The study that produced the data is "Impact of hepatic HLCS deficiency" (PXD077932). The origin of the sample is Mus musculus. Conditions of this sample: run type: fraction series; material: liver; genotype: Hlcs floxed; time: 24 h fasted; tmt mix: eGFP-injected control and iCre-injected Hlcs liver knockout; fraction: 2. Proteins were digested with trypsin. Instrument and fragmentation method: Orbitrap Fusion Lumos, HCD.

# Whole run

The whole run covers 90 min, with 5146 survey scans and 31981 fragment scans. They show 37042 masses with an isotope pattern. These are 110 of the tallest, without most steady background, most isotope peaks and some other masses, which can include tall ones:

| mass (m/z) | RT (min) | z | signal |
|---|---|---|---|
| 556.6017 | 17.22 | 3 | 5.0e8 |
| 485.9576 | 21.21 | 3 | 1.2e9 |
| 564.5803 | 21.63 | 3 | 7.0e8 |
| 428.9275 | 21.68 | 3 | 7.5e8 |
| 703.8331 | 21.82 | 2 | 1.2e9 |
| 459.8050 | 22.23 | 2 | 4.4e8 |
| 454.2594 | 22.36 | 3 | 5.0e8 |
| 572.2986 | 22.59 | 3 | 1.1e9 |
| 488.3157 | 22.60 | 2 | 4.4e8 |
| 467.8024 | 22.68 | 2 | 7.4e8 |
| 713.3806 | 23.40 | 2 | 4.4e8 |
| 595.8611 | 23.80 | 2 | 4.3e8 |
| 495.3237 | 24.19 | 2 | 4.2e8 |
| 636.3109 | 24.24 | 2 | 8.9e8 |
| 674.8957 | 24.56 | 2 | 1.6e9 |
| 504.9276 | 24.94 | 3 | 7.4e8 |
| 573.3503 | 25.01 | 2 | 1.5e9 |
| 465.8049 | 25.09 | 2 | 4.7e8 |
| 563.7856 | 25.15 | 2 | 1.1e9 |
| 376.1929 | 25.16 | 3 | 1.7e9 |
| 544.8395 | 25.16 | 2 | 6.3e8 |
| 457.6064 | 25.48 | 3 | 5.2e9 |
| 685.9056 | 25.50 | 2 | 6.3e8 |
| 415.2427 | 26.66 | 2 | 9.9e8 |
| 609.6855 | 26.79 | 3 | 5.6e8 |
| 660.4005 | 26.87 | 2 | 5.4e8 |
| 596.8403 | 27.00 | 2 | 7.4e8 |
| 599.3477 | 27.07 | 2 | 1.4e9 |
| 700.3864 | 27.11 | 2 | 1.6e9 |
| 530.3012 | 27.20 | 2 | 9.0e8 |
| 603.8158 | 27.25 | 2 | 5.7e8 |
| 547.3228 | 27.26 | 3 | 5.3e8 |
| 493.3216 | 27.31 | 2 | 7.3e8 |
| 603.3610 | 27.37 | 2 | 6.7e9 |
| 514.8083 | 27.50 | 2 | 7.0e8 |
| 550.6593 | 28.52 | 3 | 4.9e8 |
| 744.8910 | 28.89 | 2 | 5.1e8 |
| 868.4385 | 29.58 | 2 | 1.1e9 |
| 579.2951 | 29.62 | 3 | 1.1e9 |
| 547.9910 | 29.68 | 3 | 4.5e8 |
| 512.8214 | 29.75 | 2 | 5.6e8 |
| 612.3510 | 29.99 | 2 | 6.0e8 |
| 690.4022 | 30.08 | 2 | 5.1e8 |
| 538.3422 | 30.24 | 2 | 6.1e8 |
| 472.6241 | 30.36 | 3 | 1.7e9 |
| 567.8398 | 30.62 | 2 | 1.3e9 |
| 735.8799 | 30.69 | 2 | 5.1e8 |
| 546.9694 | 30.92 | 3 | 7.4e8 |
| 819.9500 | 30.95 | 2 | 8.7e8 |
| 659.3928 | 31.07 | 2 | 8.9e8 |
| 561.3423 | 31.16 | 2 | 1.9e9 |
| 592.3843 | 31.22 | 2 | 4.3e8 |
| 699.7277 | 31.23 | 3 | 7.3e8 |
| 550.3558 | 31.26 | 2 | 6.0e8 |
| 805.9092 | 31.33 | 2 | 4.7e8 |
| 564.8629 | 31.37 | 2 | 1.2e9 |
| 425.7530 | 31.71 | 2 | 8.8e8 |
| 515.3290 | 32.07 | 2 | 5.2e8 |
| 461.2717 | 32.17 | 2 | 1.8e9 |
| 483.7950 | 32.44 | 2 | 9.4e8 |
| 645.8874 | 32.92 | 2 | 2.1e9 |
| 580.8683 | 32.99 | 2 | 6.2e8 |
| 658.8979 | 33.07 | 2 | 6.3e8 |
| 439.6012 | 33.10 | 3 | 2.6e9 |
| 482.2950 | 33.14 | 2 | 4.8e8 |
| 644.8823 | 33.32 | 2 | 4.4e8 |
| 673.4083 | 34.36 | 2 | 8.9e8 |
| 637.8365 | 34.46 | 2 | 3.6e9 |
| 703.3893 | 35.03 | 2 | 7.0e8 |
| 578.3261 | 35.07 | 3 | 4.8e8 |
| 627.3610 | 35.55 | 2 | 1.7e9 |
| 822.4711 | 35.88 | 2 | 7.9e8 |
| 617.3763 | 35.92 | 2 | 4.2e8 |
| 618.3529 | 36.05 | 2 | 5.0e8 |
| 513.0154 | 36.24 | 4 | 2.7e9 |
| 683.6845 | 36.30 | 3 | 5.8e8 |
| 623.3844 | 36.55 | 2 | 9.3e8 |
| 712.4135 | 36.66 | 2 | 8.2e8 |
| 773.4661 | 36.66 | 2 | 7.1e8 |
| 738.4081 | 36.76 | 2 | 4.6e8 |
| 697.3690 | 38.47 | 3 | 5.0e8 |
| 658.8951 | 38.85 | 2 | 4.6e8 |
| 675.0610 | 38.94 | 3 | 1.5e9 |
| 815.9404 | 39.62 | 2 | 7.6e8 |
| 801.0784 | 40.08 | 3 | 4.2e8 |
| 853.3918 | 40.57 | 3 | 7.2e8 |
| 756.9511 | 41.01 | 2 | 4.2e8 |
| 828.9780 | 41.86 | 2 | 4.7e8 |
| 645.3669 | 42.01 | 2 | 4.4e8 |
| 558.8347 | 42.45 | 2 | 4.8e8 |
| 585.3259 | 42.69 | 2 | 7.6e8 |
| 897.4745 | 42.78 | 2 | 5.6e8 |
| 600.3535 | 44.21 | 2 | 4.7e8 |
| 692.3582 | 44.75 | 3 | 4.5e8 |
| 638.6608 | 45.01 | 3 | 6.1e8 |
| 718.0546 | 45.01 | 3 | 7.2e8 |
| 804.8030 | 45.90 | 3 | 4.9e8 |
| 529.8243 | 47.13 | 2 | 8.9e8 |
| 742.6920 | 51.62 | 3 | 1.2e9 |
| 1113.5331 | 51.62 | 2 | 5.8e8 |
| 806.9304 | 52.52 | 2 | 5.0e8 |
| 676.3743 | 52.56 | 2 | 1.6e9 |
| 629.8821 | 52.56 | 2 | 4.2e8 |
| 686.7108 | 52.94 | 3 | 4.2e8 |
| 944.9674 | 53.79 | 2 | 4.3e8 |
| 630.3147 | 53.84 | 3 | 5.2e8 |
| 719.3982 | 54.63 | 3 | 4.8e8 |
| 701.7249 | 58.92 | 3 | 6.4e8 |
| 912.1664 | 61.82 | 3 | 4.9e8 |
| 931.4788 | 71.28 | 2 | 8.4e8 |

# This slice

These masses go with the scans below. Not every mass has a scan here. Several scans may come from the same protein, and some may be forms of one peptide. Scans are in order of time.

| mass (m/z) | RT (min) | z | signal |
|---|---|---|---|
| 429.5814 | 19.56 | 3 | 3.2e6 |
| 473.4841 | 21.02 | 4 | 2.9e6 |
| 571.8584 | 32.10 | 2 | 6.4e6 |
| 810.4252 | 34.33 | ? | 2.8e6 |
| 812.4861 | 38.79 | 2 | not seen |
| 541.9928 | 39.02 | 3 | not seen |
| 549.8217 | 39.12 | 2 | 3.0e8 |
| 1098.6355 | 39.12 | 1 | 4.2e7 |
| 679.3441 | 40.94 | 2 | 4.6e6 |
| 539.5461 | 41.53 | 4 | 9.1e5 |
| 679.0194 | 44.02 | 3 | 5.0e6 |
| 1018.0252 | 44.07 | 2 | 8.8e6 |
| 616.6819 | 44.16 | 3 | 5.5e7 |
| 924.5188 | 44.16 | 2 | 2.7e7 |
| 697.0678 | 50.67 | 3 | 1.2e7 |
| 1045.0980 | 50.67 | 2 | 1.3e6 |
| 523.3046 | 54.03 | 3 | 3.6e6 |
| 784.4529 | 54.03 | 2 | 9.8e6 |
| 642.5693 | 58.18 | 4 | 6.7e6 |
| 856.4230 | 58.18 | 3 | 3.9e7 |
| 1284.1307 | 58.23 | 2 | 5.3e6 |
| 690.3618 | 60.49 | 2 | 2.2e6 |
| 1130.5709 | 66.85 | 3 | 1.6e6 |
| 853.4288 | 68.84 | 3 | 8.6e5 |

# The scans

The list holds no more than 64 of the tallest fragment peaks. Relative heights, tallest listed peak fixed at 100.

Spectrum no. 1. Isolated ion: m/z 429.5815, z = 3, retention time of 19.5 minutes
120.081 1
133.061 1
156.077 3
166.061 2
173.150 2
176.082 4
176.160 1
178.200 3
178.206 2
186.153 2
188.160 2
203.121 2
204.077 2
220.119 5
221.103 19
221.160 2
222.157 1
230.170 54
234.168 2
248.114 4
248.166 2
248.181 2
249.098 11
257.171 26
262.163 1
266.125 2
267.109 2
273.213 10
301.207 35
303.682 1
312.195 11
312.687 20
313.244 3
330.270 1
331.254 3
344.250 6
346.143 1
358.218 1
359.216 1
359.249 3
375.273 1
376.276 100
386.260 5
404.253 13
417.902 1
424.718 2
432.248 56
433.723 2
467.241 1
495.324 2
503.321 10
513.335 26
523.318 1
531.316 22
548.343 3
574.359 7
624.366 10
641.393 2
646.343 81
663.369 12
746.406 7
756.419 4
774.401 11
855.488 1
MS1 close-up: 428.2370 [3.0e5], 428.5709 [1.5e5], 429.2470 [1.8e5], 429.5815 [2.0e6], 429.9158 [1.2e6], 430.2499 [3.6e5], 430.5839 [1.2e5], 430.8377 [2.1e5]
Fragment ions: 376.276 y_1 +K(tmt), 513.335 y_2 +H, 257.171 y_2++, 641.393 y_3 +Q, 756.419 y_4 +D, 855.488 y_5 +V, 301.207 b_1 +(tmt)-A, 432.248 b_2 +M, 531.316 b_3 +V, 646.343 b_4 +D, 774.401 b_5 +Q, 359.249 y_1-NH3, 495.324 y_2-H2O, 624.366 y_3-NH3, 312.687 y_3-NH3++, 273.213 a_1, 404.253 a_2, 503.321 a_3, 746.406 a_5, 266.125 internal QH, 346.143 internal MVD, 230.170 cleaved tag
Top candidate: (tmt)-AMVDQHK(tmt)
Chance of being right: 99%

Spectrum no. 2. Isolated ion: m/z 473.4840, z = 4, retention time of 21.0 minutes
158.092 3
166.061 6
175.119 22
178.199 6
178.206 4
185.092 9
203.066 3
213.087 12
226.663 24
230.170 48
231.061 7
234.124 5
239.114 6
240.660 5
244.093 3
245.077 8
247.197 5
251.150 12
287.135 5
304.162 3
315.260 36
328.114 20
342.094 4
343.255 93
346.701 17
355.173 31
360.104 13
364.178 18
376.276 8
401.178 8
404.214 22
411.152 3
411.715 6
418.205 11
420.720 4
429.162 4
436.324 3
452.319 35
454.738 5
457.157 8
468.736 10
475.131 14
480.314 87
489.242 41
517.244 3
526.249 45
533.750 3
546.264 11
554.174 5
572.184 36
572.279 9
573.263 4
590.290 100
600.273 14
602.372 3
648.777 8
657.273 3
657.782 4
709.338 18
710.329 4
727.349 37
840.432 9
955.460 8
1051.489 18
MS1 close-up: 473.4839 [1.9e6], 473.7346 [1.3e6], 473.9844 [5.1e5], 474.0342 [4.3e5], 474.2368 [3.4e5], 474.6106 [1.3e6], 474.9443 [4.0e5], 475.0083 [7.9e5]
Fragment ions: 175.119 y_1 +R, 304.162 y_2 +E, 418.205 y_3 +N, 489.242 y_4 +A, 590.290 y_5 +T, 727.349 y_6 +H, 364.178 y_6++, 840.432 y_7 +I, 420.720 y_7++, 955.460 y_8 +D, 600.273 y_10++ +DE, 657.782 y_11++ +N(deam), 343.255 b_1 +(tmt)-L, 480.314 b_2 +H, 240.660 b_2++, 346.701 b_4++ +PN(deam), 404.214 b_5++ +D, 468.736 b_6++ +E, 1051.489 b_7 +D, 526.249 b_7++, 158.092 y_1-NH3, 287.135 y_2-NH3, 401.178 y_3-NH3, 572.279 y_5-H2O, 573.263 y_5-NH3, 709.338 y_6-H2O, 710.329 y_6-NH3, 355.173 y_6-H2O++, 411.715 y_7-H2O++, 533.750 y_9-H2O++, 648.777 y_11-H2O++, 517.244 b_7-H2O++, 315.260 a_1, 452.319 a_2, 185.092 internal PN(deam)-CO, 203.066 internal N(deam)D-CO, 213.087 internal PN(deam), 231.061 internal N(deam)D, 239.114 internal HT, 244.093 internal NE, 245.077 internal DE, 251.150 internal IH, 328.114 internal PN(deam)D, 342.094 internal N(deam)DE-H2O, 360.104 internal N(deam)DE, 457.157 internal PN(deam)DE, 475.131 internal N(deam)DED, 572.184 internal PN(deam)DED, 230.170 cleaved tag
Top candidate: (tmt)-LHPN(deam)DEDIHTANER
Chance of being right: 99%

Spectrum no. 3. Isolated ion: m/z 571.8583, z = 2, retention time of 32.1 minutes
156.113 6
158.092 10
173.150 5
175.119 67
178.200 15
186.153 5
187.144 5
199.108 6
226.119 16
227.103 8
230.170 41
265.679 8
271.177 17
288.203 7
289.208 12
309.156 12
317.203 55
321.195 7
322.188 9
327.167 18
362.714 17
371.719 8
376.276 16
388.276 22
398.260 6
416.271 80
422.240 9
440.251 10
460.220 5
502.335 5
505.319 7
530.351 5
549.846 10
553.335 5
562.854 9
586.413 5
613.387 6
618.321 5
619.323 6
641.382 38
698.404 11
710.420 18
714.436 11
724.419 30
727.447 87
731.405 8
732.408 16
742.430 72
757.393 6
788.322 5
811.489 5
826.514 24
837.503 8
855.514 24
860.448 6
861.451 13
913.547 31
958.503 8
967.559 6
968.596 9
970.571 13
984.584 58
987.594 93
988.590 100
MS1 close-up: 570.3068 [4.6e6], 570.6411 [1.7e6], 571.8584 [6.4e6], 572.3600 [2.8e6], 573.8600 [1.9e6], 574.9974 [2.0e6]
Fragment ions: 175.119 y_1 +R, 288.203 y_2 +L, 502.335 y_4 +TI, 727.447 y_6 +PQ, 826.514 y_7 +V, 317.203 b_1 +(tmt)-S, 416.271 b_2 +V, 641.382 b_4 +PQ, 742.430 b_5 +T, 855.514 b_6 +I, 968.596 b_7 +L, 158.092 y_1-NH3, 271.177 y_2-NH3, 710.420 y_6-NH3, 398.260 b_2-H2O, 724.419 b_5-H2O, 837.503 b_6-H2O, 289.208 a_1, 388.276 a_2, 613.387 a_4, 714.436 a_5, 562.854 precursor-H2O++, 226.119 internal PQ, 309.156 internal PQT-H2O, 327.167 internal PQT, 440.251 internal PQTI, 553.335 internal PQTIL, 230.170 cleaved tag
Top candidate: (tmt)-SVPQTILR
Chance of being right: 99%

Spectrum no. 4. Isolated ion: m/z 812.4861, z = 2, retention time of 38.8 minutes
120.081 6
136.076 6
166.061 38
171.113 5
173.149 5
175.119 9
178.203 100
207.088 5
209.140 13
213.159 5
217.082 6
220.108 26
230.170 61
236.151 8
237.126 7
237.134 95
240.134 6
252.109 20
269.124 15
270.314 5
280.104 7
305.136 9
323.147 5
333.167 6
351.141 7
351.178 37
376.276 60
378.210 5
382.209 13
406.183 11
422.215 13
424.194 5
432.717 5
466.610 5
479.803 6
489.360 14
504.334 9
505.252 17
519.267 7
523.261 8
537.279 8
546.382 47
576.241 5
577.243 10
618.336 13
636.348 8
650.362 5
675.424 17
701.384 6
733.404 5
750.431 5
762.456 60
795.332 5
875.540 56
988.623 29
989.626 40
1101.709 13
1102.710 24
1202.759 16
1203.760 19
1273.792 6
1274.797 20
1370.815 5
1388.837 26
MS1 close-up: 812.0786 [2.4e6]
Fragment ions: 376.276 y_1 +K(tmt), 489.360 y_2 +L, 546.382 y_3 +G, 675.424 y_4 +E, 762.456 y_5 +S, 875.540 y_6 +L, 988.623 y_7 +I, 1101.709 y_8 +L, 1202.759 y_9 +T, 1273.792 y_10 +A, 237.134 b_2 +VH, 351.178 b_3 +N, 422.215 b_4 +A, 523.261 b_5 +T, 636.348 b_6 +L, 1370.815 y_11-NH3, 333.167 b_3-H2O, 505.252 b_5-H2O, 618.336 b_6-H2O, 209.140 a_2, 171.113 internal GL, 217.082 internal SE, 252.109 internal HN, 323.147 internal HNA, 424.194 internal HNAT, 230.170 cleaved tag, 1203.760 y_9 M+1
Top candidate: VHNATLILSEGLK(tmt)
Chance of being right: 99%

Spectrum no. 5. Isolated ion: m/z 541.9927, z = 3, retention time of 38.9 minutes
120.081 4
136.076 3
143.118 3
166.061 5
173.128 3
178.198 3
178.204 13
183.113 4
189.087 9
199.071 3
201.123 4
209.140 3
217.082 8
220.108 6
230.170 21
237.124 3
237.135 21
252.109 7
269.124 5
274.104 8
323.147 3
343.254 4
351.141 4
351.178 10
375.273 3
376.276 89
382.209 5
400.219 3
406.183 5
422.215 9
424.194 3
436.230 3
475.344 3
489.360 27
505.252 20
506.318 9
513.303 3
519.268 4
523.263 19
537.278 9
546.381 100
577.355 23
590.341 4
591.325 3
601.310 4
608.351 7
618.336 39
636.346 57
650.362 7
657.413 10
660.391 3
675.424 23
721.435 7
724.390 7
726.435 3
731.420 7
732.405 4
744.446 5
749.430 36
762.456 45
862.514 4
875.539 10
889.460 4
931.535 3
Same neutral mass as scan 4, in a different charge state and at about the same time. Shared peaks include scan 4's b_5, b_6, y_1, y_2, y_3, y_4, y_5 and y_6.
Fragment ions: 376.276 y_1 +K(tmt), 489.360 y_2 +L, 546.381 y_3 +G, 675.424 y_4 +E, 762.456 y_5 +S, 875.539 y_6 +L, 237.135 b_2 +VH, 351.178 b_3 +N, 422.215 b_4 +A, 523.263 b_5 +T, 636.346 b_6 +L, 749.430 b_7 +I, 862.514 b_8 +L, 657.413 y_4-H2O, 744.446 y_5-H2O, 505.252 b_5-H2O, 618.336 b_6-H2O, 731.420 b_7-H2O, 732.405 b_7-NH3, 931.535 b_9-H2O, 209.140 a_2, 608.351 a_6, 721.435 a_7, 173.128 internal LS-CO, 183.113 internal LS-H2O, 189.087 internal SE-CO, 199.071 internal SE-H2O, 201.123 internal LS, 217.082 internal SE, 252.109 internal HN, 274.104 internal SEG, 323.147 internal HNA, 400.219 internal NATL, 424.194 internal HNAT, 230.170 cleaved tag
Top candidate: VHNATLILSEGLK(tmt)
Chance of being right: 99%

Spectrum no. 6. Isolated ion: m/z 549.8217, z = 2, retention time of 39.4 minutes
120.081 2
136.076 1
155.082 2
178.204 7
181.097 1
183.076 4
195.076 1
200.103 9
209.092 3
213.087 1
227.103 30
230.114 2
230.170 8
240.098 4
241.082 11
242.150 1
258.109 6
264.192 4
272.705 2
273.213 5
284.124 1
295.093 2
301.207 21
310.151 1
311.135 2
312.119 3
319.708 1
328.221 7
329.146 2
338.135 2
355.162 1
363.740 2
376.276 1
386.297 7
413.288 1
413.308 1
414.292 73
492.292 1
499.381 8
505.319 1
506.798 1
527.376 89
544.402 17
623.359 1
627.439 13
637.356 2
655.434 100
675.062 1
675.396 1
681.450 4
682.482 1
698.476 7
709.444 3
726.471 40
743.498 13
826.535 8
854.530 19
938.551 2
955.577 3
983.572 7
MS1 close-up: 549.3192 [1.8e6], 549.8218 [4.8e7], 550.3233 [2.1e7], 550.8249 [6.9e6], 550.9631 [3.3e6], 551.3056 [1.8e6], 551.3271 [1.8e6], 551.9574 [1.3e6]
Fragment ions: 301.207 b_1 +(tmt)-A, 414.292 b_2 +L, 527.376 b_3 +L, 655.434 b_4 +Q, 726.471 b_5 +A, 854.530 b_6 +Q, 983.572 b_7 +E, 227.103 y_2-H2O, 355.162 y_3-H2O, 709.444 b_5-NH3, 273.213 a_1, 386.297 a_2, 499.381 a_3, 627.439 a_4, 698.476 a_5, 826.535 a_6, 955.577 a_7, 200.103 internal QA, 230.114 internal QE-CO, 240.098 internal QE-H2O, 242.150 internal LQ, 258.109 internal QE, 311.135 internal AQE-H2O, 329.146 internal AQE, 230.170 cleaved tag
Top candidate: (tmt)-ALLQAQEP
Chance of being right: 99%

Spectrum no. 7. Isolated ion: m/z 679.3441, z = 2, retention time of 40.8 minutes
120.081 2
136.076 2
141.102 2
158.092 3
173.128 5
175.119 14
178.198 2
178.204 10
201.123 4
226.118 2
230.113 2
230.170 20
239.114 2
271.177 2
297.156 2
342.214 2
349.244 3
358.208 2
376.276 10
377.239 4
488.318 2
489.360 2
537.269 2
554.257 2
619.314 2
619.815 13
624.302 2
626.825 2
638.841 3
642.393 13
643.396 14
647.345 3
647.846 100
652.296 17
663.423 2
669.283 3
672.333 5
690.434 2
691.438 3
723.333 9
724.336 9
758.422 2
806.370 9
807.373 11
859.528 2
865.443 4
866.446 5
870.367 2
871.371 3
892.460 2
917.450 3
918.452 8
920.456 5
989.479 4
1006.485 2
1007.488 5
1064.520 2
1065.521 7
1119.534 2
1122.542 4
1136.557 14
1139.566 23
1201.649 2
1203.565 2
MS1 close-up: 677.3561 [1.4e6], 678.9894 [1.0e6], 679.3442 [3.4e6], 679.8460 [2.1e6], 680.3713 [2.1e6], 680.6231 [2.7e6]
Fragment ions: 175.119 y_1 +R, 488.318 y_4 +ISI, 377.239 b_1 +(tmt)-F, 537.269 b_2 +C(cam), 652.296 b_3 +D, 723.333 b_4 +A, 870.367 b_5 +M(ox), 158.092 y_1-NH3, 271.177 y_2-NH3, 358.208 y_3-NH3, 642.393 y_6-CH4SO, 917.450 y_8-CH4SO, 806.370 b_5-CH4SO, 1006.485 b_7-CH4SO, 349.244 a_1, 624.302 a_3, 647.345 precursor-CH4SO++, 120.081 Imm-F, 230.170 cleaved tag
Top candidate: (tmt)-FC(cam)DAM(ox)ISIR
Chance of being right: 90%

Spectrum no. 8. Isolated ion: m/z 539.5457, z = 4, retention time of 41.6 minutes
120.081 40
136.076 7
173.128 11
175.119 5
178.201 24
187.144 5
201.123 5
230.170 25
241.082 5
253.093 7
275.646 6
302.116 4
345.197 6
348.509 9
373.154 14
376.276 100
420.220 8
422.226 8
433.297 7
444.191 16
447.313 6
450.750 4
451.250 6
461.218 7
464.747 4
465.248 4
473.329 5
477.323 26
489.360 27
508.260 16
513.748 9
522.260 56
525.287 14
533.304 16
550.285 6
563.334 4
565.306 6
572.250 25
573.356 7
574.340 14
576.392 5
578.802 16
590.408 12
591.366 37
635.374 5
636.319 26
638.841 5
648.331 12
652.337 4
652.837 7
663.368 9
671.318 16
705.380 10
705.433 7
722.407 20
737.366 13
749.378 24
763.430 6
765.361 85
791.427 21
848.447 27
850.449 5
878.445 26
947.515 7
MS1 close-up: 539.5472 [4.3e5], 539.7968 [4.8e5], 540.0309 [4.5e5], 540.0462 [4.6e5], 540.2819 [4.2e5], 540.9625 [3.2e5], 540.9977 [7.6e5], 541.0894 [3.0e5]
Fragment ions: 376.276 y_1 +K(tmt), 489.360 y_2 +L, 590.408 y_3 +T, 705.433 y_4 +D, 422.226 b_4, 550.285 b_5 +Q, 275.646 b_5++, 663.368 b_6 +L, 791.427 b_7 +Q, 464.747 b_8++ +H, 522.260 b_9++ +D, 348.509 b_9+++, 578.802 b_10++ +L, 652.337 b_11++ +F, 513.748 b_9-NH3++, 635.374 a_6, 763.430 a_7, 120.081 Imm-F, 230.170 cleaved tag, 465.248 b_8++ M+1, 652.837 b_11++ M+1
Top candidate: RAGHQLQHDLFFDTLK(tmt)
Chance of being right: 99%

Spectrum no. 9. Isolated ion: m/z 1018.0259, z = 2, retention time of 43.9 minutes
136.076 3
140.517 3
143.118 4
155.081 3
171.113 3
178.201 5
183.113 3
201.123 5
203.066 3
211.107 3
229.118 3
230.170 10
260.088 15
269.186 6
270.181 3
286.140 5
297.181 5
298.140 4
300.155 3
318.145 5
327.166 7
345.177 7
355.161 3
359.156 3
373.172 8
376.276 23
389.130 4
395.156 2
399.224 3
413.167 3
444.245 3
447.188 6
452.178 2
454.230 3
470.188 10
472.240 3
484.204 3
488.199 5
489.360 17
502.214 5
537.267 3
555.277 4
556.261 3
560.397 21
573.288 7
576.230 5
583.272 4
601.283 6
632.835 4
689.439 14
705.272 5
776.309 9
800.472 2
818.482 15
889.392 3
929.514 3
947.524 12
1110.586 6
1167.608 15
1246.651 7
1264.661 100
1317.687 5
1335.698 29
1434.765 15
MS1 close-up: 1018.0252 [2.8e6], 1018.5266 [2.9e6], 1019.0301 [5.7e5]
Fragment ions: 376.276 y_1 +K(tmt), 489.360 y_2 +L, 560.397 y_3 +A, 689.439 y_4 +E, 818.482 y_5 +E, 947.524 y_6 +E, 1110.586 y_7 +Y, 1167.608 y_8 +G, 1264.661 y_9 +P, 632.835 y_9++, 1335.698 y_10 +A, 1434.765 y_11 +V, 229.118 b_2 +EV, 488.199 b_5 +SDG, 601.283 b_6 +I, 800.472 y_5-H2O, 929.514 y_6-H2O, 1246.651 y_9-H2O, 1317.687 y_10-H2O, 211.107 b_2-H2O, 298.140 b_3-H2O, 413.167 b_4-H2O, 470.188 b_5-H2O, 583.272 b_6-H2O, 201.123 a_2, 573.288 a_6, 143.118 internal GI-CO, 155.081 internal PG, 171.113 internal GI, 203.066 internal SD, 260.088 internal SDG, 270.181 internal GIV, 286.140 internal DGI, 318.145 internal PGY, 359.156 internal VSDG, 373.172 internal SDGI, 447.188 internal PGYE, 576.230 internal PGYEE, 705.272 internal PGYEEE, 136.076 Imm-Y, 230.170 cleaved tag
Top candidate: EVSDGIVAPGYEEEALK(tmt)
Chance of being right: 99%

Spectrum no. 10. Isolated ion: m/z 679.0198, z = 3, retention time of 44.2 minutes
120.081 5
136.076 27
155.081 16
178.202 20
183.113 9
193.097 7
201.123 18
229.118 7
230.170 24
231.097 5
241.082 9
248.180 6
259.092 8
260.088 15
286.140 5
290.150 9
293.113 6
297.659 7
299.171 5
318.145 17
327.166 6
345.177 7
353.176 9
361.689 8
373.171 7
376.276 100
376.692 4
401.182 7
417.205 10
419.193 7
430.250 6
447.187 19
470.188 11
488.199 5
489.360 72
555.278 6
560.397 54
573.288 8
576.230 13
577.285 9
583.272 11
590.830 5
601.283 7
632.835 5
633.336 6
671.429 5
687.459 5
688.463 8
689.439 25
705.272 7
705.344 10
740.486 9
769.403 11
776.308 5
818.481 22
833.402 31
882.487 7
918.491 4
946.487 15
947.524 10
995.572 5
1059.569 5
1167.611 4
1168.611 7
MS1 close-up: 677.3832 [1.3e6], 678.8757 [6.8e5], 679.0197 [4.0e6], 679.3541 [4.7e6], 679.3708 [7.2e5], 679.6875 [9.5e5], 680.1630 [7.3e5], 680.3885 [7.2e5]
The same neutral mass as scan 9, at another charge and at about the same time. Recurring here: that scan's y_1, y_2, y_3, y_4, y_5, y_6, y_8 and y_9++.
Fragment ions: 376.276 y_1 +K(tmt), 489.360 y_2 +L, 560.397 y_3 +A, 689.439 y_4 +E, 818.481 y_5 +E, 947.524 y_6 +E, 1167.611 y_8 +GY, 632.835 y_9++ +P, 229.118 b_2 +EV, 488.199 b_5 +SDG, 601.283 b_6 +I, 671.429 y_4-H2O, 470.188 b_5-H2O, 583.272 b_6-H2O, 201.123 a_2, 573.288 a_6, 155.081 internal PG, 231.097 internal EE-CO, 241.082 internal EE-H2O, 259.092 internal EE, 260.088 internal SDG, 286.140 internal DGI, 293.113 internal YE, 318.145 internal PGY, 373.171 internal SDGI, 447.187 internal PGYE, 576.230 internal PGYEE, 705.272 internal PGYEEE, 136.076 Imm-Y, 230.170 cleaved tag, 633.336 y_9++ M+1
Top candidate: EVSDGIVAPGYEEEALK(tmt)
Chance of being right: 99%

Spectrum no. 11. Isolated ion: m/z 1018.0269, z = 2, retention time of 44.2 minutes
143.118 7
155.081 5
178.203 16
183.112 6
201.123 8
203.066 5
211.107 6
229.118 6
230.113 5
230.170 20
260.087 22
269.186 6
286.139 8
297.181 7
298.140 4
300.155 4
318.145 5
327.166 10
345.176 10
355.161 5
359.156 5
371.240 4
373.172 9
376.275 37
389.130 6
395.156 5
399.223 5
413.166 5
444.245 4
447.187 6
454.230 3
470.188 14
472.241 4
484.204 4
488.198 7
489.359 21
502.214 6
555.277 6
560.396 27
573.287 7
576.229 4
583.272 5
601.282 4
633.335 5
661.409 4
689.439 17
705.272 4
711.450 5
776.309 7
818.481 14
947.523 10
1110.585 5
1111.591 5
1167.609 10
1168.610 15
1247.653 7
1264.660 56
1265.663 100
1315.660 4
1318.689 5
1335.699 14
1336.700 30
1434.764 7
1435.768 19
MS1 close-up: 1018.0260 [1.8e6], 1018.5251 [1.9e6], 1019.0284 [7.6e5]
The same neutral mass as scan 10, in a different charge state and at about the same time. Shared peaks include scan 10's b_6, y_1, y_2, y_3, y_4, y_5, y_6 and y_8.
Fragment ions: 376.275 y_1 +K(tmt), 489.359 y_2 +L, 560.396 y_3 +A, 689.439 y_4 +E, 818.481 y_5 +E, 947.523 y_6 +E, 1110.585 y_7 +Y, 1167.609 y_8 +G, 1264.660 y_9 +P, 1335.699 y_10 +A, 1434.764 y_11 +V, 229.118 b_2 +EV, 488.198 b_5 +SDG, 601.282 b_6 +I, 211.107 b_2-H2O, 298.140 b_3-H2O, 413.166 b_4-H2O, 470.188 b_5-H2O, 583.272 b_6-H2O, 201.123 a_2, 573.287 a_6, 155.081 internal PG, 203.066 internal SD, 260.087 internal SDG, 286.139 internal DGI, 318.145 internal PGY, 359.156 internal VSDG, 373.172 internal SDGI, 447.187 internal PGYE, 576.229 internal PGYEE, 705.272 internal PGYEEE, 230.170 cleaved tag, 1111.591 y_7 M+1, 1168.610 y_8 M+1
Top candidate: EVSDGIVAPGYEEEALK(tmt)
Chance of being right: 99%

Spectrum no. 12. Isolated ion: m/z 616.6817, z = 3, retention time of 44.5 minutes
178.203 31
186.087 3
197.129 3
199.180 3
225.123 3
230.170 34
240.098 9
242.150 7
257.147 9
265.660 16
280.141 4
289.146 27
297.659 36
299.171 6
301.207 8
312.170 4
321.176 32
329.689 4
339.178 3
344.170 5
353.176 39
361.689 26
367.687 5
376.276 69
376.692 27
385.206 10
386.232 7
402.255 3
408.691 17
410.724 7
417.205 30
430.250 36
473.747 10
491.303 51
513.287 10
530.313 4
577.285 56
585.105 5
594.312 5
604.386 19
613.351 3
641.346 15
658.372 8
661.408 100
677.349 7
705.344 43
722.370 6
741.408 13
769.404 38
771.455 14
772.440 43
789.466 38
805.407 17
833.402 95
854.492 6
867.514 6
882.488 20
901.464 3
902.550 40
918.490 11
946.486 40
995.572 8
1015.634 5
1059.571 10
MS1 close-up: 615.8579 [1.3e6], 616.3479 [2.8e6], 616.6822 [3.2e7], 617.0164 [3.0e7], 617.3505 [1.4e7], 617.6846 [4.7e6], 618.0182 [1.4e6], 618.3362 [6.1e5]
Fragment ions: 376.276 y_1 +K(tmt), 491.303 y_2 +D, 604.386 y_3 +L, 661.408 y_4 +G, 789.466 y_5 +Q, 902.550 y_6 +L, 1015.634 y_7 +I, 301.207 b_1 +(tmt)-A, 430.250 b_2 +E, 577.285 b_3 +M(ox), 705.344 b_4 +Q, 833.402 b_5 +Q, 946.486 b_6 +I, 1059.571 b_7 +L, 771.455 y_5-H2O, 772.440 y_5-NH3, 386.232 y_5-H2O++, 513.287 b_3-CH4SO, 641.346 b_4-CH4SO, 769.404 b_5-CH4SO, 882.488 b_6-CH4SO, 995.572 b_7-CH4SO, 402.255 a_2, 677.349 a_4, 805.407 a_5, 918.490 a_6, 186.087 internal QG, 242.150 internal QI, 299.171 internal LQG, 230.170 cleaved tag
Top candidate: (tmt)-AEM(ox)QQILQGLDK(tmt)
Chance of being right: 99%

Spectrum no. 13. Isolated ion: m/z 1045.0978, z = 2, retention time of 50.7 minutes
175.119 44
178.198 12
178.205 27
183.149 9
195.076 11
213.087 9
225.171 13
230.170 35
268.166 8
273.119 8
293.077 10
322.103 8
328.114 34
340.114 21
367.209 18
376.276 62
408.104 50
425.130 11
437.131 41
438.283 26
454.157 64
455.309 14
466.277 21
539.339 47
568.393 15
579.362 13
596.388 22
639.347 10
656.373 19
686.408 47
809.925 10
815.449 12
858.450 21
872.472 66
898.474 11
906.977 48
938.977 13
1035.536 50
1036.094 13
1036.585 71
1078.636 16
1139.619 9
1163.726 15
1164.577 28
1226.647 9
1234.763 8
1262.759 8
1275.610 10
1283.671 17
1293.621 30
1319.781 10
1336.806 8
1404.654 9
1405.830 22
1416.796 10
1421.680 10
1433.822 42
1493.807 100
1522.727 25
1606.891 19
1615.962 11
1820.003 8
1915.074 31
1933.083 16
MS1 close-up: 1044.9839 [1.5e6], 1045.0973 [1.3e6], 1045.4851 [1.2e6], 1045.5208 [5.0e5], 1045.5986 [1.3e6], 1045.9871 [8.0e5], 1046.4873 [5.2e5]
Fragment ions: 175.119 y_1 +R, 656.373 y_6, 898.474 y_9 +AGN, 1139.619 y_12 +GAI, 1226.647 y_13 +S, 1283.671 y_14 +G, 1493.807 y_16 +PL, 1606.891 y_17 +L, 1820.003 y_19 +NV, 1933.083 y_20 +I, 596.388 b_5, 1078.636 b_11, 1262.759 b_13 +IA, 1319.781 b_14 +G, 1433.822 b_15 +N, 1915.074 b_20, 273.119 y_2-NH3, 639.347 y_6-NH3, 367.209 b_3-NH3, 466.277 b_4-NH3, 579.362 b_5-NH3, 1416.796 b_15-NH3, 568.393 a_5, 1234.763 a_13, 1405.830 a_15, 1036.094 precursor-H2O++, 1036.585 precursor-NH3++, 268.166 internal PLG
Top candidate: RINVLPLGSGAIAGNPLGVDR
Chance of being right: 99%

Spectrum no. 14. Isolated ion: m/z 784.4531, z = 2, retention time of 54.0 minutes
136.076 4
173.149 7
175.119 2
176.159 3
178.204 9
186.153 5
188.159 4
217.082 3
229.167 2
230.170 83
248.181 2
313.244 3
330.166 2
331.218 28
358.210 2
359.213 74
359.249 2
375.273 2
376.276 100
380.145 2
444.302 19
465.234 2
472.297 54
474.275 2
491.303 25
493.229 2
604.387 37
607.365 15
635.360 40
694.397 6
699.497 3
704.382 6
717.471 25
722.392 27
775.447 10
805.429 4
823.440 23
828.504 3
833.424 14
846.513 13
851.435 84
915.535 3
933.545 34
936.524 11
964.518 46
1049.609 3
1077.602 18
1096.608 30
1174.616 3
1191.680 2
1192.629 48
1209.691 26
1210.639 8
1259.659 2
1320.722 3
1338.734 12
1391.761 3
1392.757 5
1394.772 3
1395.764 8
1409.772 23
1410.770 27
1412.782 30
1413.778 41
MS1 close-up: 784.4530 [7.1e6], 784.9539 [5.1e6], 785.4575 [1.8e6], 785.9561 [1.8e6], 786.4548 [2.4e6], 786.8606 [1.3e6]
Fragment ions: 376.276 y_1 +K(tmt), 491.303 y_2 +D, 604.387 y_3 +L, 717.471 y_4 +I, 846.513 y_5 +E, 933.545 y_6 +S, 1096.608 y_7 +Y, 1209.691 y_8 +L, 359.213 b_1 +(tmt)-E, 472.297 b_2 +L, 635.360 b_3 +Y, 722.392 b_4 +S, 851.435 b_5 +E, 964.518 b_6 +I, 1077.602 b_7 +L, 1192.629 b_8 +D, 359.249 y_1-NH3, 474.275 y_2-NH3, 828.504 y_5-H2O, 915.535 y_6-H2O, 1191.680 y_8-H2O, 704.382 b_4-H2O, 833.424 b_5-H2O, 1174.616 b_8-H2O, 331.218 a_1, 444.302 a_2, 607.365 a_3, 694.397 a_4, 823.440 a_5, 936.524 a_6, 1049.609 a_7, 775.447 precursor-H2O++, 217.082 internal SE, 330.166 internal SEI, 380.145 internal YSE, 493.229 internal LYSE, 136.076 Imm-Y, 230.170 cleaved tag
Top candidate: (tmt)-ELYSEILDK(tmt)
Chance of being right: 99%

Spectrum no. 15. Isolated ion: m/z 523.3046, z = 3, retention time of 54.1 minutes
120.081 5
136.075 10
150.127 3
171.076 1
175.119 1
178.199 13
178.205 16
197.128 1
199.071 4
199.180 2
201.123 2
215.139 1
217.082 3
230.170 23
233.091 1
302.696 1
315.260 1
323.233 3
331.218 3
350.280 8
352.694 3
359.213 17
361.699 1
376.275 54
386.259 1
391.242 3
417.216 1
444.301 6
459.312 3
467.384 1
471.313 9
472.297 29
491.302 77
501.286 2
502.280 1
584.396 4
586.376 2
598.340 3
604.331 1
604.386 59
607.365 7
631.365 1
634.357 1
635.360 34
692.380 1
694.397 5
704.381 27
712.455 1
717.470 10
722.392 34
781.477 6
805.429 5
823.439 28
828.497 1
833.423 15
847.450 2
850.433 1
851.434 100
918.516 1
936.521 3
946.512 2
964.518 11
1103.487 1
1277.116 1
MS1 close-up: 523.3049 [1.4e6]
Same neutral mass as scan 14, at another charge and at about the same time. The peaks in common include scan 14's b_3, b_4, b_5, b_6, y_1, y_2, y_3 and y_4.
Fragment ions: 376.275 y_1 +K(tmt), 491.302 y_2 +D, 604.386 y_3 +L, 302.696 y_3++, 717.470 y_4 +I, 359.213 b_1 +(tmt)-E, 472.297 b_2 +L, 635.360 b_3 +Y, 722.392 b_4 +S, 851.434 b_5 +E, 964.518 b_6 +I, 586.376 y_3-H2O, 828.497 y_5-H2O, 704.381 b_4-H2O, 833.423 b_5-H2O, 946.512 b_6-H2O, 331.218 a_1, 444.301 a_2, 607.365 a_3, 694.397 a_4, 823.439 a_5, 936.521 a_6, 199.071 internal SE-H2O, 217.082 internal SE, 136.075 Imm-Y, 230.170 cleaved tag
Top candidate: (tmt)-ELYSEILDK(tmt)
Chance of being right: 99%

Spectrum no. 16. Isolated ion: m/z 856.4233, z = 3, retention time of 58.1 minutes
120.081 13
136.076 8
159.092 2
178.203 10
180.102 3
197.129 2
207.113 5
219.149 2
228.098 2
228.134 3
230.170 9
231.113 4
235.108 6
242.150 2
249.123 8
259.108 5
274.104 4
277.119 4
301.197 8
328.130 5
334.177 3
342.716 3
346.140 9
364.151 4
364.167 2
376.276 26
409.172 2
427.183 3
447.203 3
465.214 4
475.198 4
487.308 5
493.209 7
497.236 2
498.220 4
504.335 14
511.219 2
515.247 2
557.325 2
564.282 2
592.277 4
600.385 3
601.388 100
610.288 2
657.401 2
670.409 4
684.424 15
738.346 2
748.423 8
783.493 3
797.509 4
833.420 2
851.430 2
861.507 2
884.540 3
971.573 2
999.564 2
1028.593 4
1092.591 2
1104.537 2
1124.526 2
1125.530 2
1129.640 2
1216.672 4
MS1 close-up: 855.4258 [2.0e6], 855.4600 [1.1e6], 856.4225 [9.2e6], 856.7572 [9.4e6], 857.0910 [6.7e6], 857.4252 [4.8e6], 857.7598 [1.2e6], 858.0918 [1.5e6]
Fragment ions: 376.276 y_1 +K(tmt), 504.335 y_2 +Q, 601.388 y_3 +P, 301.197 y_3++, 748.423 y_4 +M(ox), 861.507 y_5 +L, 1092.591 y_8 +GSS, 277.119 b_2 +EF, 364.151 b_3 +S, 511.219 b_4 +F, 610.288 b_5 +V, 738.346 b_6 +Q, 851.430 b_7 +L, 1124.526 b_10 +SDA, 487.308 y_2-NH3, 684.424 y_4-CH4SO, 797.509 y_5-CH4SO, 884.540 y_6-CH4SO, 971.573 y_7-CH4SO, 1028.593 y_8-CH4SO, 1129.640 y_9-CH4SO, 1216.672 y_10-CH4SO, 259.108 b_2-H2O, 346.140 b_3-H2O, 493.209 b_4-H2O, 592.277 b_5-H2O, 833.420 b_7-H2O, 249.123 a_2, 207.113 internal FS-CO, 228.134 internal VQ, 235.108 internal FS, 242.150 internal QL, 274.104 internal SDA, 334.177 internal SFV, 409.172 internal YSTG, 120.081 Imm-F, 136.076 Imm-Y, 230.170 cleaved tag, 1125.530 b_10 M+1
Top candidate: EFSFVQLSDAYSTGSSLM(ox)PQK(tmt)
Chance of being right: 99%

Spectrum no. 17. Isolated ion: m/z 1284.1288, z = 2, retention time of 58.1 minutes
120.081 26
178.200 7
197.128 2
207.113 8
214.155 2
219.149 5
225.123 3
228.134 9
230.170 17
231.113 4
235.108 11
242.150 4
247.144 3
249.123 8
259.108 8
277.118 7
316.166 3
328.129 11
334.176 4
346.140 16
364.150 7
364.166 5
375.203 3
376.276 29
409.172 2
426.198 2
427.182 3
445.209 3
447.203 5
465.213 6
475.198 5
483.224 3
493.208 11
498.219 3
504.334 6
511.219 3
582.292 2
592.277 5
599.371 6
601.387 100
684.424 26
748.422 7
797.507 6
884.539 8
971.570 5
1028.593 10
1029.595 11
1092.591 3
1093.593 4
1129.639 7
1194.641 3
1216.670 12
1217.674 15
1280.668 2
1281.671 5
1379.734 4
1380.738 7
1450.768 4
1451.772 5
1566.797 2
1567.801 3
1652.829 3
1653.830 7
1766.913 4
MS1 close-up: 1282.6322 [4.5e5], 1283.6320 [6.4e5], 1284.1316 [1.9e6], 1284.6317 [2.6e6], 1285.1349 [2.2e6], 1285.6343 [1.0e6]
The same neutral mass as scan 16, in a different charge state and at about the same time. Recurring here: that scan's b_2, b_3, b_4, y_1, y_2, y_3, y_4 and y_8.
Fragment ions: 376.276 y_1 +K(tmt), 504.334 y_2 +Q, 601.387 y_3 +P, 748.422 y_4 +M(ox), 1092.591 y_8, 1280.668 y_10 +ST, 277.118 b_2 +EF, 364.150 b_3 +S, 511.219 b_4 +F, 684.424 y_4-CH4SO, 797.507 y_5-CH4SO, 884.539 y_6-CH4SO, 971.570 y_7-CH4SO, 1028.593 y_8-CH4SO, 1129.639 y_9-CH4SO, 1216.670 y_10-CH4SO, 1379.734 y_11-CH4SO, 1450.768 y_12-CH4SO, 1652.829 y_14-CH4SO, 259.108 b_2-H2O, 346.140 b_3-H2O, 493.208 b_4-H2O, 592.277 b_5-H2O, 249.123 a_2, 483.224 a_4, 207.113 internal FS-CO, 214.155 internal QL-CO, 219.149 internal FV-CO, 228.134 internal VQ, 235.108 internal FS, 242.150 internal QL, 247.144 internal FV, 316.166 internal SFV-H2O, 334.176 internal SFV, 375.203 internal FVQ, 409.172 internal YSTG, 445.209 internal SLM(ox)P, 120.081 Imm-F, 230.170 cleaved tag, 1029.595 y_8-CH4SO M+1, 1093.593 y_8 M+1, 1217.674 y_10-CH4SO M+1, 1380.738 y_11-CH4SO M+1, 1451.772 y_12-CH4SO M+1
Top candidate: EFSFVQLSDAYSTGSSLM(ox)PQK(tmt)
Chance of being right: 90%

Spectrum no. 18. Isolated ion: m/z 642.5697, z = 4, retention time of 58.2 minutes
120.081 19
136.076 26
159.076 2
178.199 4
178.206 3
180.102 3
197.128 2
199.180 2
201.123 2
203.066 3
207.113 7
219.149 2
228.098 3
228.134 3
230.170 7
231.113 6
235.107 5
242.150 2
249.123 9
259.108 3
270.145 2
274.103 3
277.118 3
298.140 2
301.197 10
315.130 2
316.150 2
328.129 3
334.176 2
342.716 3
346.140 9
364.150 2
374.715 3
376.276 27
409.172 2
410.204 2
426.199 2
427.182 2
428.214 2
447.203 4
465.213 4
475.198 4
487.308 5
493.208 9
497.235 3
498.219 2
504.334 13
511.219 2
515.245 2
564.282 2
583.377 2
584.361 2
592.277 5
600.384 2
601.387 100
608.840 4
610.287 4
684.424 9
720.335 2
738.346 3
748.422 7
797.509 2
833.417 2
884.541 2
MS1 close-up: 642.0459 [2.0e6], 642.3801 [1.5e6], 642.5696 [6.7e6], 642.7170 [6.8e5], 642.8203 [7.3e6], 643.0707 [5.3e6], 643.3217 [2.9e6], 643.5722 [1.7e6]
The same neutral mass as scan 16, in a different charge state and at about the same time. Shared peaks include that scan's b_4, b_5, b_6, y_1, y_2, y_3, y_3++ and y_4.
Fragment ions: 376.276 y_1 +K(tmt), 504.334 y_2 +Q, 601.387 y_3 +P, 301.197 y_3++, 748.422 y_4 +M(ox), 374.715 y_4++, 277.118 b_2 +EF, 364.150 b_3 +S, 511.219 b_4 +F, 610.287 b_5 +V, 738.346 b_6 +Q, 487.308 y_2-NH3, 583.377 y_3-H2O, 584.361 y_3-NH3, 684.424 y_4-CH4SO, 342.716 y_4-CH4SO++, 797.509 y_5-CH4SO, 884.541 y_6-CH4SO, 259.108 b_2-H2O, 346.140 b_3-H2O, 493.208 b_4-H2O, 592.277 b_5-H2O, 720.335 b_6-H2O, 833.417 b_7-H2O, 249.123 a_2, 159.076 internal TG, 201.123 internal LS, 203.066 internal SD, 207.113 internal FS-CO, 228.134 internal VQ, 235.107 internal FS, 242.150 internal QL, 274.103 internal SDA, 298.140 internal LSD-H2O, 316.150 internal LSD, 334.176 internal SFV, 409.172 internal YSTG, 120.081 Imm-F, 136.076 Imm-Y, 230.170 cleaved tag
Top candidate: EFSFVQLSDAYSTGSSLM(ox)PQK(tmt)
Chance of being right: 90%

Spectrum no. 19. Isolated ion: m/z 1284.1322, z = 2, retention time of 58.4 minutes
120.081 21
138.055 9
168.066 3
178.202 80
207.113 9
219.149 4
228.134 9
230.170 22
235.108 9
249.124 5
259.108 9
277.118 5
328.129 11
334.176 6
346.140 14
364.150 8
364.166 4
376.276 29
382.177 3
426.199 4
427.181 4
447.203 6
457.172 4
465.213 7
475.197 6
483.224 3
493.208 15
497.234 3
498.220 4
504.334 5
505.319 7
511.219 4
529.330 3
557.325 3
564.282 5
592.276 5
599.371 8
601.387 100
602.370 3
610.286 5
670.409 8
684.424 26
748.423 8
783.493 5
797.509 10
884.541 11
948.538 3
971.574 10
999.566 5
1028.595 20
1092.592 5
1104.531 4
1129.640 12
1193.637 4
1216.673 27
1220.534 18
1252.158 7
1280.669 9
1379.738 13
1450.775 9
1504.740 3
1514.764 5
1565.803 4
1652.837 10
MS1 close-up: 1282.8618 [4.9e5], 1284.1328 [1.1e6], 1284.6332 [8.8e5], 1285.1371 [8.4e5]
The same neutral mass as scan 18, at another charge and at about the same time. Shared peaks include that scan's b_2, b_3, b_4, b_5, y_1, y_2, y_3 and y_4.
Fragment ions: 376.276 y_1 +K(tmt), 504.334 y_2 +Q, 601.387 y_3 +P, 748.423 y_4 +M(ox), 948.538 y_6 +SL, 1092.592 y_8 +GS, 1193.637 y_9 +T, 1280.669 y_10 +S, 1514.764 y_12 +AY, 277.118 b_2 +EF, 364.150 b_3 +S, 511.219 b_4 +F, 610.286 b_5 +V, 684.424 y_4-CH4SO, 797.509 y_5-CH4SO, 884.541 y_6-CH4SO, 971.574 y_7-CH4SO, 1028.595 y_8-CH4SO, 1129.640 y_9-CH4SO, 1216.673 y_10-CH4SO, 1379.738 y_11-CH4SO, 1450.775 y_12-CH4SO, 1565.803 y_13-CH4SO, 1652.837 y_14-CH4SO, 259.108 b_2-H2O, 346.140 b_3-H2O, 493.208 b_4-H2O, 592.276 b_5-H2O, 249.124 a_2, 483.224 a_4, 334.176 internal SFV, 364.166 internal FSF-H2O, 382.177 internal FSF, 120.081 Imm-F, 230.170 cleaved tag
Top candidate: EFSFVQLSDAYSTGSSLM(ox)PQK(tmt)
Chance of being right: 99%

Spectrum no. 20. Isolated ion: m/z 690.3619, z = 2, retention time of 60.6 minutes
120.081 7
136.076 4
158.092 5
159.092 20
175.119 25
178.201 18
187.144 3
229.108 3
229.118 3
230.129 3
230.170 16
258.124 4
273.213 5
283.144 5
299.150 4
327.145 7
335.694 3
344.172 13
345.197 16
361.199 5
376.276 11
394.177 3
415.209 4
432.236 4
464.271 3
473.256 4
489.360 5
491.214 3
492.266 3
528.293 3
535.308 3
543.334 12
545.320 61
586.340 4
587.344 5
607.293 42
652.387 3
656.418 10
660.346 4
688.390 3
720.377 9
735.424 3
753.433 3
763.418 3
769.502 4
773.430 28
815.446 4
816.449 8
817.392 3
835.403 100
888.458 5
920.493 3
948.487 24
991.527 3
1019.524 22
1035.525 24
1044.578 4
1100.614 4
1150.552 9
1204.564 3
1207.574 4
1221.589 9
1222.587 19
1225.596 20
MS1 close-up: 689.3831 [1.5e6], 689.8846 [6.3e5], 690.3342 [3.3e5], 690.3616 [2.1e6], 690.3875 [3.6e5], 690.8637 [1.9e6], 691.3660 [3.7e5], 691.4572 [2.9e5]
Fragment ions: 175.119 y_1 +R, 361.199 y_2 +W, 432.236 y_3 +A, 545.320 y_4 +L, 660.346 y_5 +D, 773.430 y_6 +L, 888.458 y_7 +D, 1035.525 y_8 +F, 345.197 b_1 +(tmt)-D, 492.266 b_2 +F, 607.293 b_3 +D, 720.377 b_4 +L, 835.403 b_5 +D, 948.487 b_6 +L, 1019.524 b_7 +A, 158.092 y_1-NH3, 344.172 y_2-NH3, 415.209 y_3-NH3, 528.293 y_4-NH3, 817.392 b_5-H2O, 464.271 a_2, 920.493 a_6, 991.527 a_7, 229.118 internal DL, 230.129 internal AW-CO, 258.124 internal AW, 491.214 internal FDLD, 120.081 Imm-F, 159.092 Imm-W, 230.170 cleaved tag
Top candidate: (tmt)-DFDLDLAWR
Chance of being right: 99%

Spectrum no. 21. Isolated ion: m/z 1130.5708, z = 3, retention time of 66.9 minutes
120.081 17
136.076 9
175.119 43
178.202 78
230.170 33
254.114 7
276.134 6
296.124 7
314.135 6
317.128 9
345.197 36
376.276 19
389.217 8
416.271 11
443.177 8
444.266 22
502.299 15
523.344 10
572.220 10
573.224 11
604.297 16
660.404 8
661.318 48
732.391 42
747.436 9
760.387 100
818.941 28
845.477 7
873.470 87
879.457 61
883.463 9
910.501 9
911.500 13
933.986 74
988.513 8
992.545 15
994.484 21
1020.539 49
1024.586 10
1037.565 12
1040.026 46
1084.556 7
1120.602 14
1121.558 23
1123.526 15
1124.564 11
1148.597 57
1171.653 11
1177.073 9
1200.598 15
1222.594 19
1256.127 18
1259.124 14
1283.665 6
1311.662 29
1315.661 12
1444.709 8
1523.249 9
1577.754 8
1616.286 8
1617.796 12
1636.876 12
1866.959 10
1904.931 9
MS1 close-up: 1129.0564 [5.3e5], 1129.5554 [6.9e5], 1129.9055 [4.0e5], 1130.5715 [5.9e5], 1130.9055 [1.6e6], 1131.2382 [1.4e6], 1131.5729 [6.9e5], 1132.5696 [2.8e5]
Fragment ions: 175.119 y_1 +R, 389.217 y_3 +VD, 502.299 y_4 +L, 732.391 y_6 +TE, 879.457 y_7 +F, 994.484 y_8 +D, 1123.526 y_9 +E, 1222.594 y_10 +V, 1636.876 y_12 +GK(tmt), 818.941 y_12++, 883.463 y_13++ +E, 1866.959 y_14 +T, 933.986 y_14++, 1040.026 y_16++ +PD, 1121.558 y_17++ +Y, 1259.124 y_19++ +FQ, 1315.661 y_20++ +L, 1523.249 y_24++, 345.197 b_1 +(tmt)-D, 444.266 b_2 +V, 604.297 b_3 +C(cam), 661.318 b_4 +G, 760.387 b_5 +V, 873.470 b_6 +L, 1020.539 b_7 +F, 1148.597 b_8 +Q, 1311.662 b_9 +Y, 1084.556 b_15++, 1256.127 b_18++ +VED, 1444.709 b_21++ +FTE, 1177.073 y_18-NH3++, 416.271 a_2, 845.477 a_6, 992.545 a_7, 1120.602 a_8, 1283.665 a_9, 1124.564 precursor-H2O+++, 276.134 internal FQ, 296.124 internal PDT-H2O, 314.135 internal PDT, 317.128 internal VC(cam)G, 443.177 internal PDTE, 120.081 Imm-F, 136.076 Imm-Y, 230.170 cleaved tag
Top candidate: (tmt)-DVC(cam)GVLFQYPDTEGK(tmt)VEDFTELVDR
Chance of being right: 99%

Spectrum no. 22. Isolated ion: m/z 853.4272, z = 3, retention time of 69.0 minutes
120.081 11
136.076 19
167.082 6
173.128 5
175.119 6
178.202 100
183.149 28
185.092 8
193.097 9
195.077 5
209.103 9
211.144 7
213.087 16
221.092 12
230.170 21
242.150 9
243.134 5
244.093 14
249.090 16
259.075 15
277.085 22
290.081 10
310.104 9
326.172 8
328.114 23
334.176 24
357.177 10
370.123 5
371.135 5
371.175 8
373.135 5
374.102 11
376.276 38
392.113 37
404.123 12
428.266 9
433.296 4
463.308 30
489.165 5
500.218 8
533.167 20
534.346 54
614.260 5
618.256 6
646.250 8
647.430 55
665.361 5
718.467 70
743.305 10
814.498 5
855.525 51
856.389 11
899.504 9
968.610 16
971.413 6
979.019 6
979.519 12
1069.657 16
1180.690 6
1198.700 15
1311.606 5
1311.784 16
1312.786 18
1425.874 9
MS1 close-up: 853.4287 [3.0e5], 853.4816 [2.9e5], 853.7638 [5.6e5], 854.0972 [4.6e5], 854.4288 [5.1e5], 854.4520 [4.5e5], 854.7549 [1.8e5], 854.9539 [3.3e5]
Fragment ions: 376.276 y_1 +K(tmt), 463.308 y_2 +S, 534.346 y_3 +A, 647.430 y_4 +I, 718.467 y_5 +A, 855.525 y_6 +H, 428.266 y_6++, 968.610 y_7 +L, 1069.657 y_8 +T, 1198.700 y_9 +E, 1311.784 y_10 +L, 979.019 y_15++, 277.085 b_2 +M(ox)E, 392.113 b_3 +D, 489.165 b_4 +P, 1180.690 y_9-H2O, 213.087 b_2-CH4SO, 259.075 b_2-H2O, 328.114 b_3-CH4SO, 374.102 b_3-H2O, 249.090 a_2, 183.149 internal PI-CO, 209.103 internal HA, 211.144 internal PI, 243.134 internal EI, 244.093 internal EN, 290.081 internal C(cam)E, 326.172 internal DPI, 357.177 internal NEI, 371.175 internal PIC(cam), 373.135 internal ENE, 404.123 internal C(cam)EN, 500.218 internal PIC(cam)E, 533.167 internal C(cam)ENE, 614.260 internal PIC(cam)EN, 743.305 internal PIC(cam)ENE, 230.170 cleaved tag, 979.519 y_15++ M+1, 1312.786 y_10 M+1
Top candidate: M(ox)EDPIC(cam)ENEILETLHAIASK(tmt)
Chance of being right: 99%

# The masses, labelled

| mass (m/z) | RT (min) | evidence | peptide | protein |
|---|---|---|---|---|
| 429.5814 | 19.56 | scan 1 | (tmt)-AMVDQHK(tmt) | Gldc |
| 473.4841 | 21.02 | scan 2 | (tmt)-LHPN(deam)DEDIHTANER | Asl |
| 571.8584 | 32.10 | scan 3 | (tmt)-SVPQTILR | Gldc |
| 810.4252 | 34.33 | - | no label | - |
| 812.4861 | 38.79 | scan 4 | VHNATLILSEGLK(tmt) | Gldc |
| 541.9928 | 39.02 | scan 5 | VHNATLILSEGLK(tmt) | Gldc |
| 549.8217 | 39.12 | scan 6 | (tmt)-ALLQAQEP | Asl |
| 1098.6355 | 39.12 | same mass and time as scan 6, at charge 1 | (tmt)-ALLQAQEP | Asl |
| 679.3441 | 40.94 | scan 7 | (tmt)-FC(cam)DAM(ox)ISIR | Gldc |
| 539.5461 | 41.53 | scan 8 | RAGHQLQHDLFFDTLK(tmt) | Gldc |
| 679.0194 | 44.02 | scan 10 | EVSDGIVAPGYEEEALK(tmt) | Atic |
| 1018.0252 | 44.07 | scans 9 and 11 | EVSDGIVAPGYEEEALK(tmt) | Atic |
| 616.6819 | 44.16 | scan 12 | (tmt)-AEM(ox)QQILQGLDK(tmt) | Asl |
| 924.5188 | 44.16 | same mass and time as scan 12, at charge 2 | (tmt)-AEM(ox)QQILQGLDK(tmt) | Asl |
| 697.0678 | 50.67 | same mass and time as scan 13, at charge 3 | RINVLPLGSGAIAGNPLGVDR | Asl |
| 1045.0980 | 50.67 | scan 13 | RINVLPLGSGAIAGNPLGVDR | Asl |
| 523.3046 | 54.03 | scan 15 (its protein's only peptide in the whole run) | (tmt)-ELYSEILDK(tmt) | Mrpl28 (rests on one peptide) |
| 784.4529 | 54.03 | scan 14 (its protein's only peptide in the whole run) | (tmt)-ELYSEILDK(tmt) | Mrpl28 (rests on one peptide) |
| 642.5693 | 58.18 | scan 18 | EFSFVQLSDAYSTGSSLM(ox)PQK(tmt) | Asl |
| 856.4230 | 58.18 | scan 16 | EFSFVQLSDAYSTGSSLM(ox)PQK(tmt) | Asl |
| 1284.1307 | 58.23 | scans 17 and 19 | EFSFVQLSDAYSTGSSLM(ox)PQK(tmt) | Asl |
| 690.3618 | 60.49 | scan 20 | (tmt)-DFDLDLAWR | Ttpa |
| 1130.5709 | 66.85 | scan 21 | (tmt)-DVC(cam)GVLFQYPDTEGK(tmt)VEDFTELVDR | Gldc |
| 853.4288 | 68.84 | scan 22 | M(ox)EDPIC(cam)ENEILETLHAIASK(tmt) | Gldc |

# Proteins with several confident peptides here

- Scans 1, 3, 4, 5, 7, 8, 21 and 22: 7 peptides of Glycine dehydrogenase (decarboxylating), mitochondrial (Gldc, Q91W43). These scans cover residues 112-131, 147-154, 263-287, 416-444, 688-694 and 924-932 of its 1025 residues.
- Scans 2, 6, 12, 13, 16, 17, 18 and 19: 5 peptides of Argininosuccinate lyase (Asl, Q91YI0). These scans cover residues 58-69, 81-94, 193-213, 267-287 and 457-464 of its 464 residues.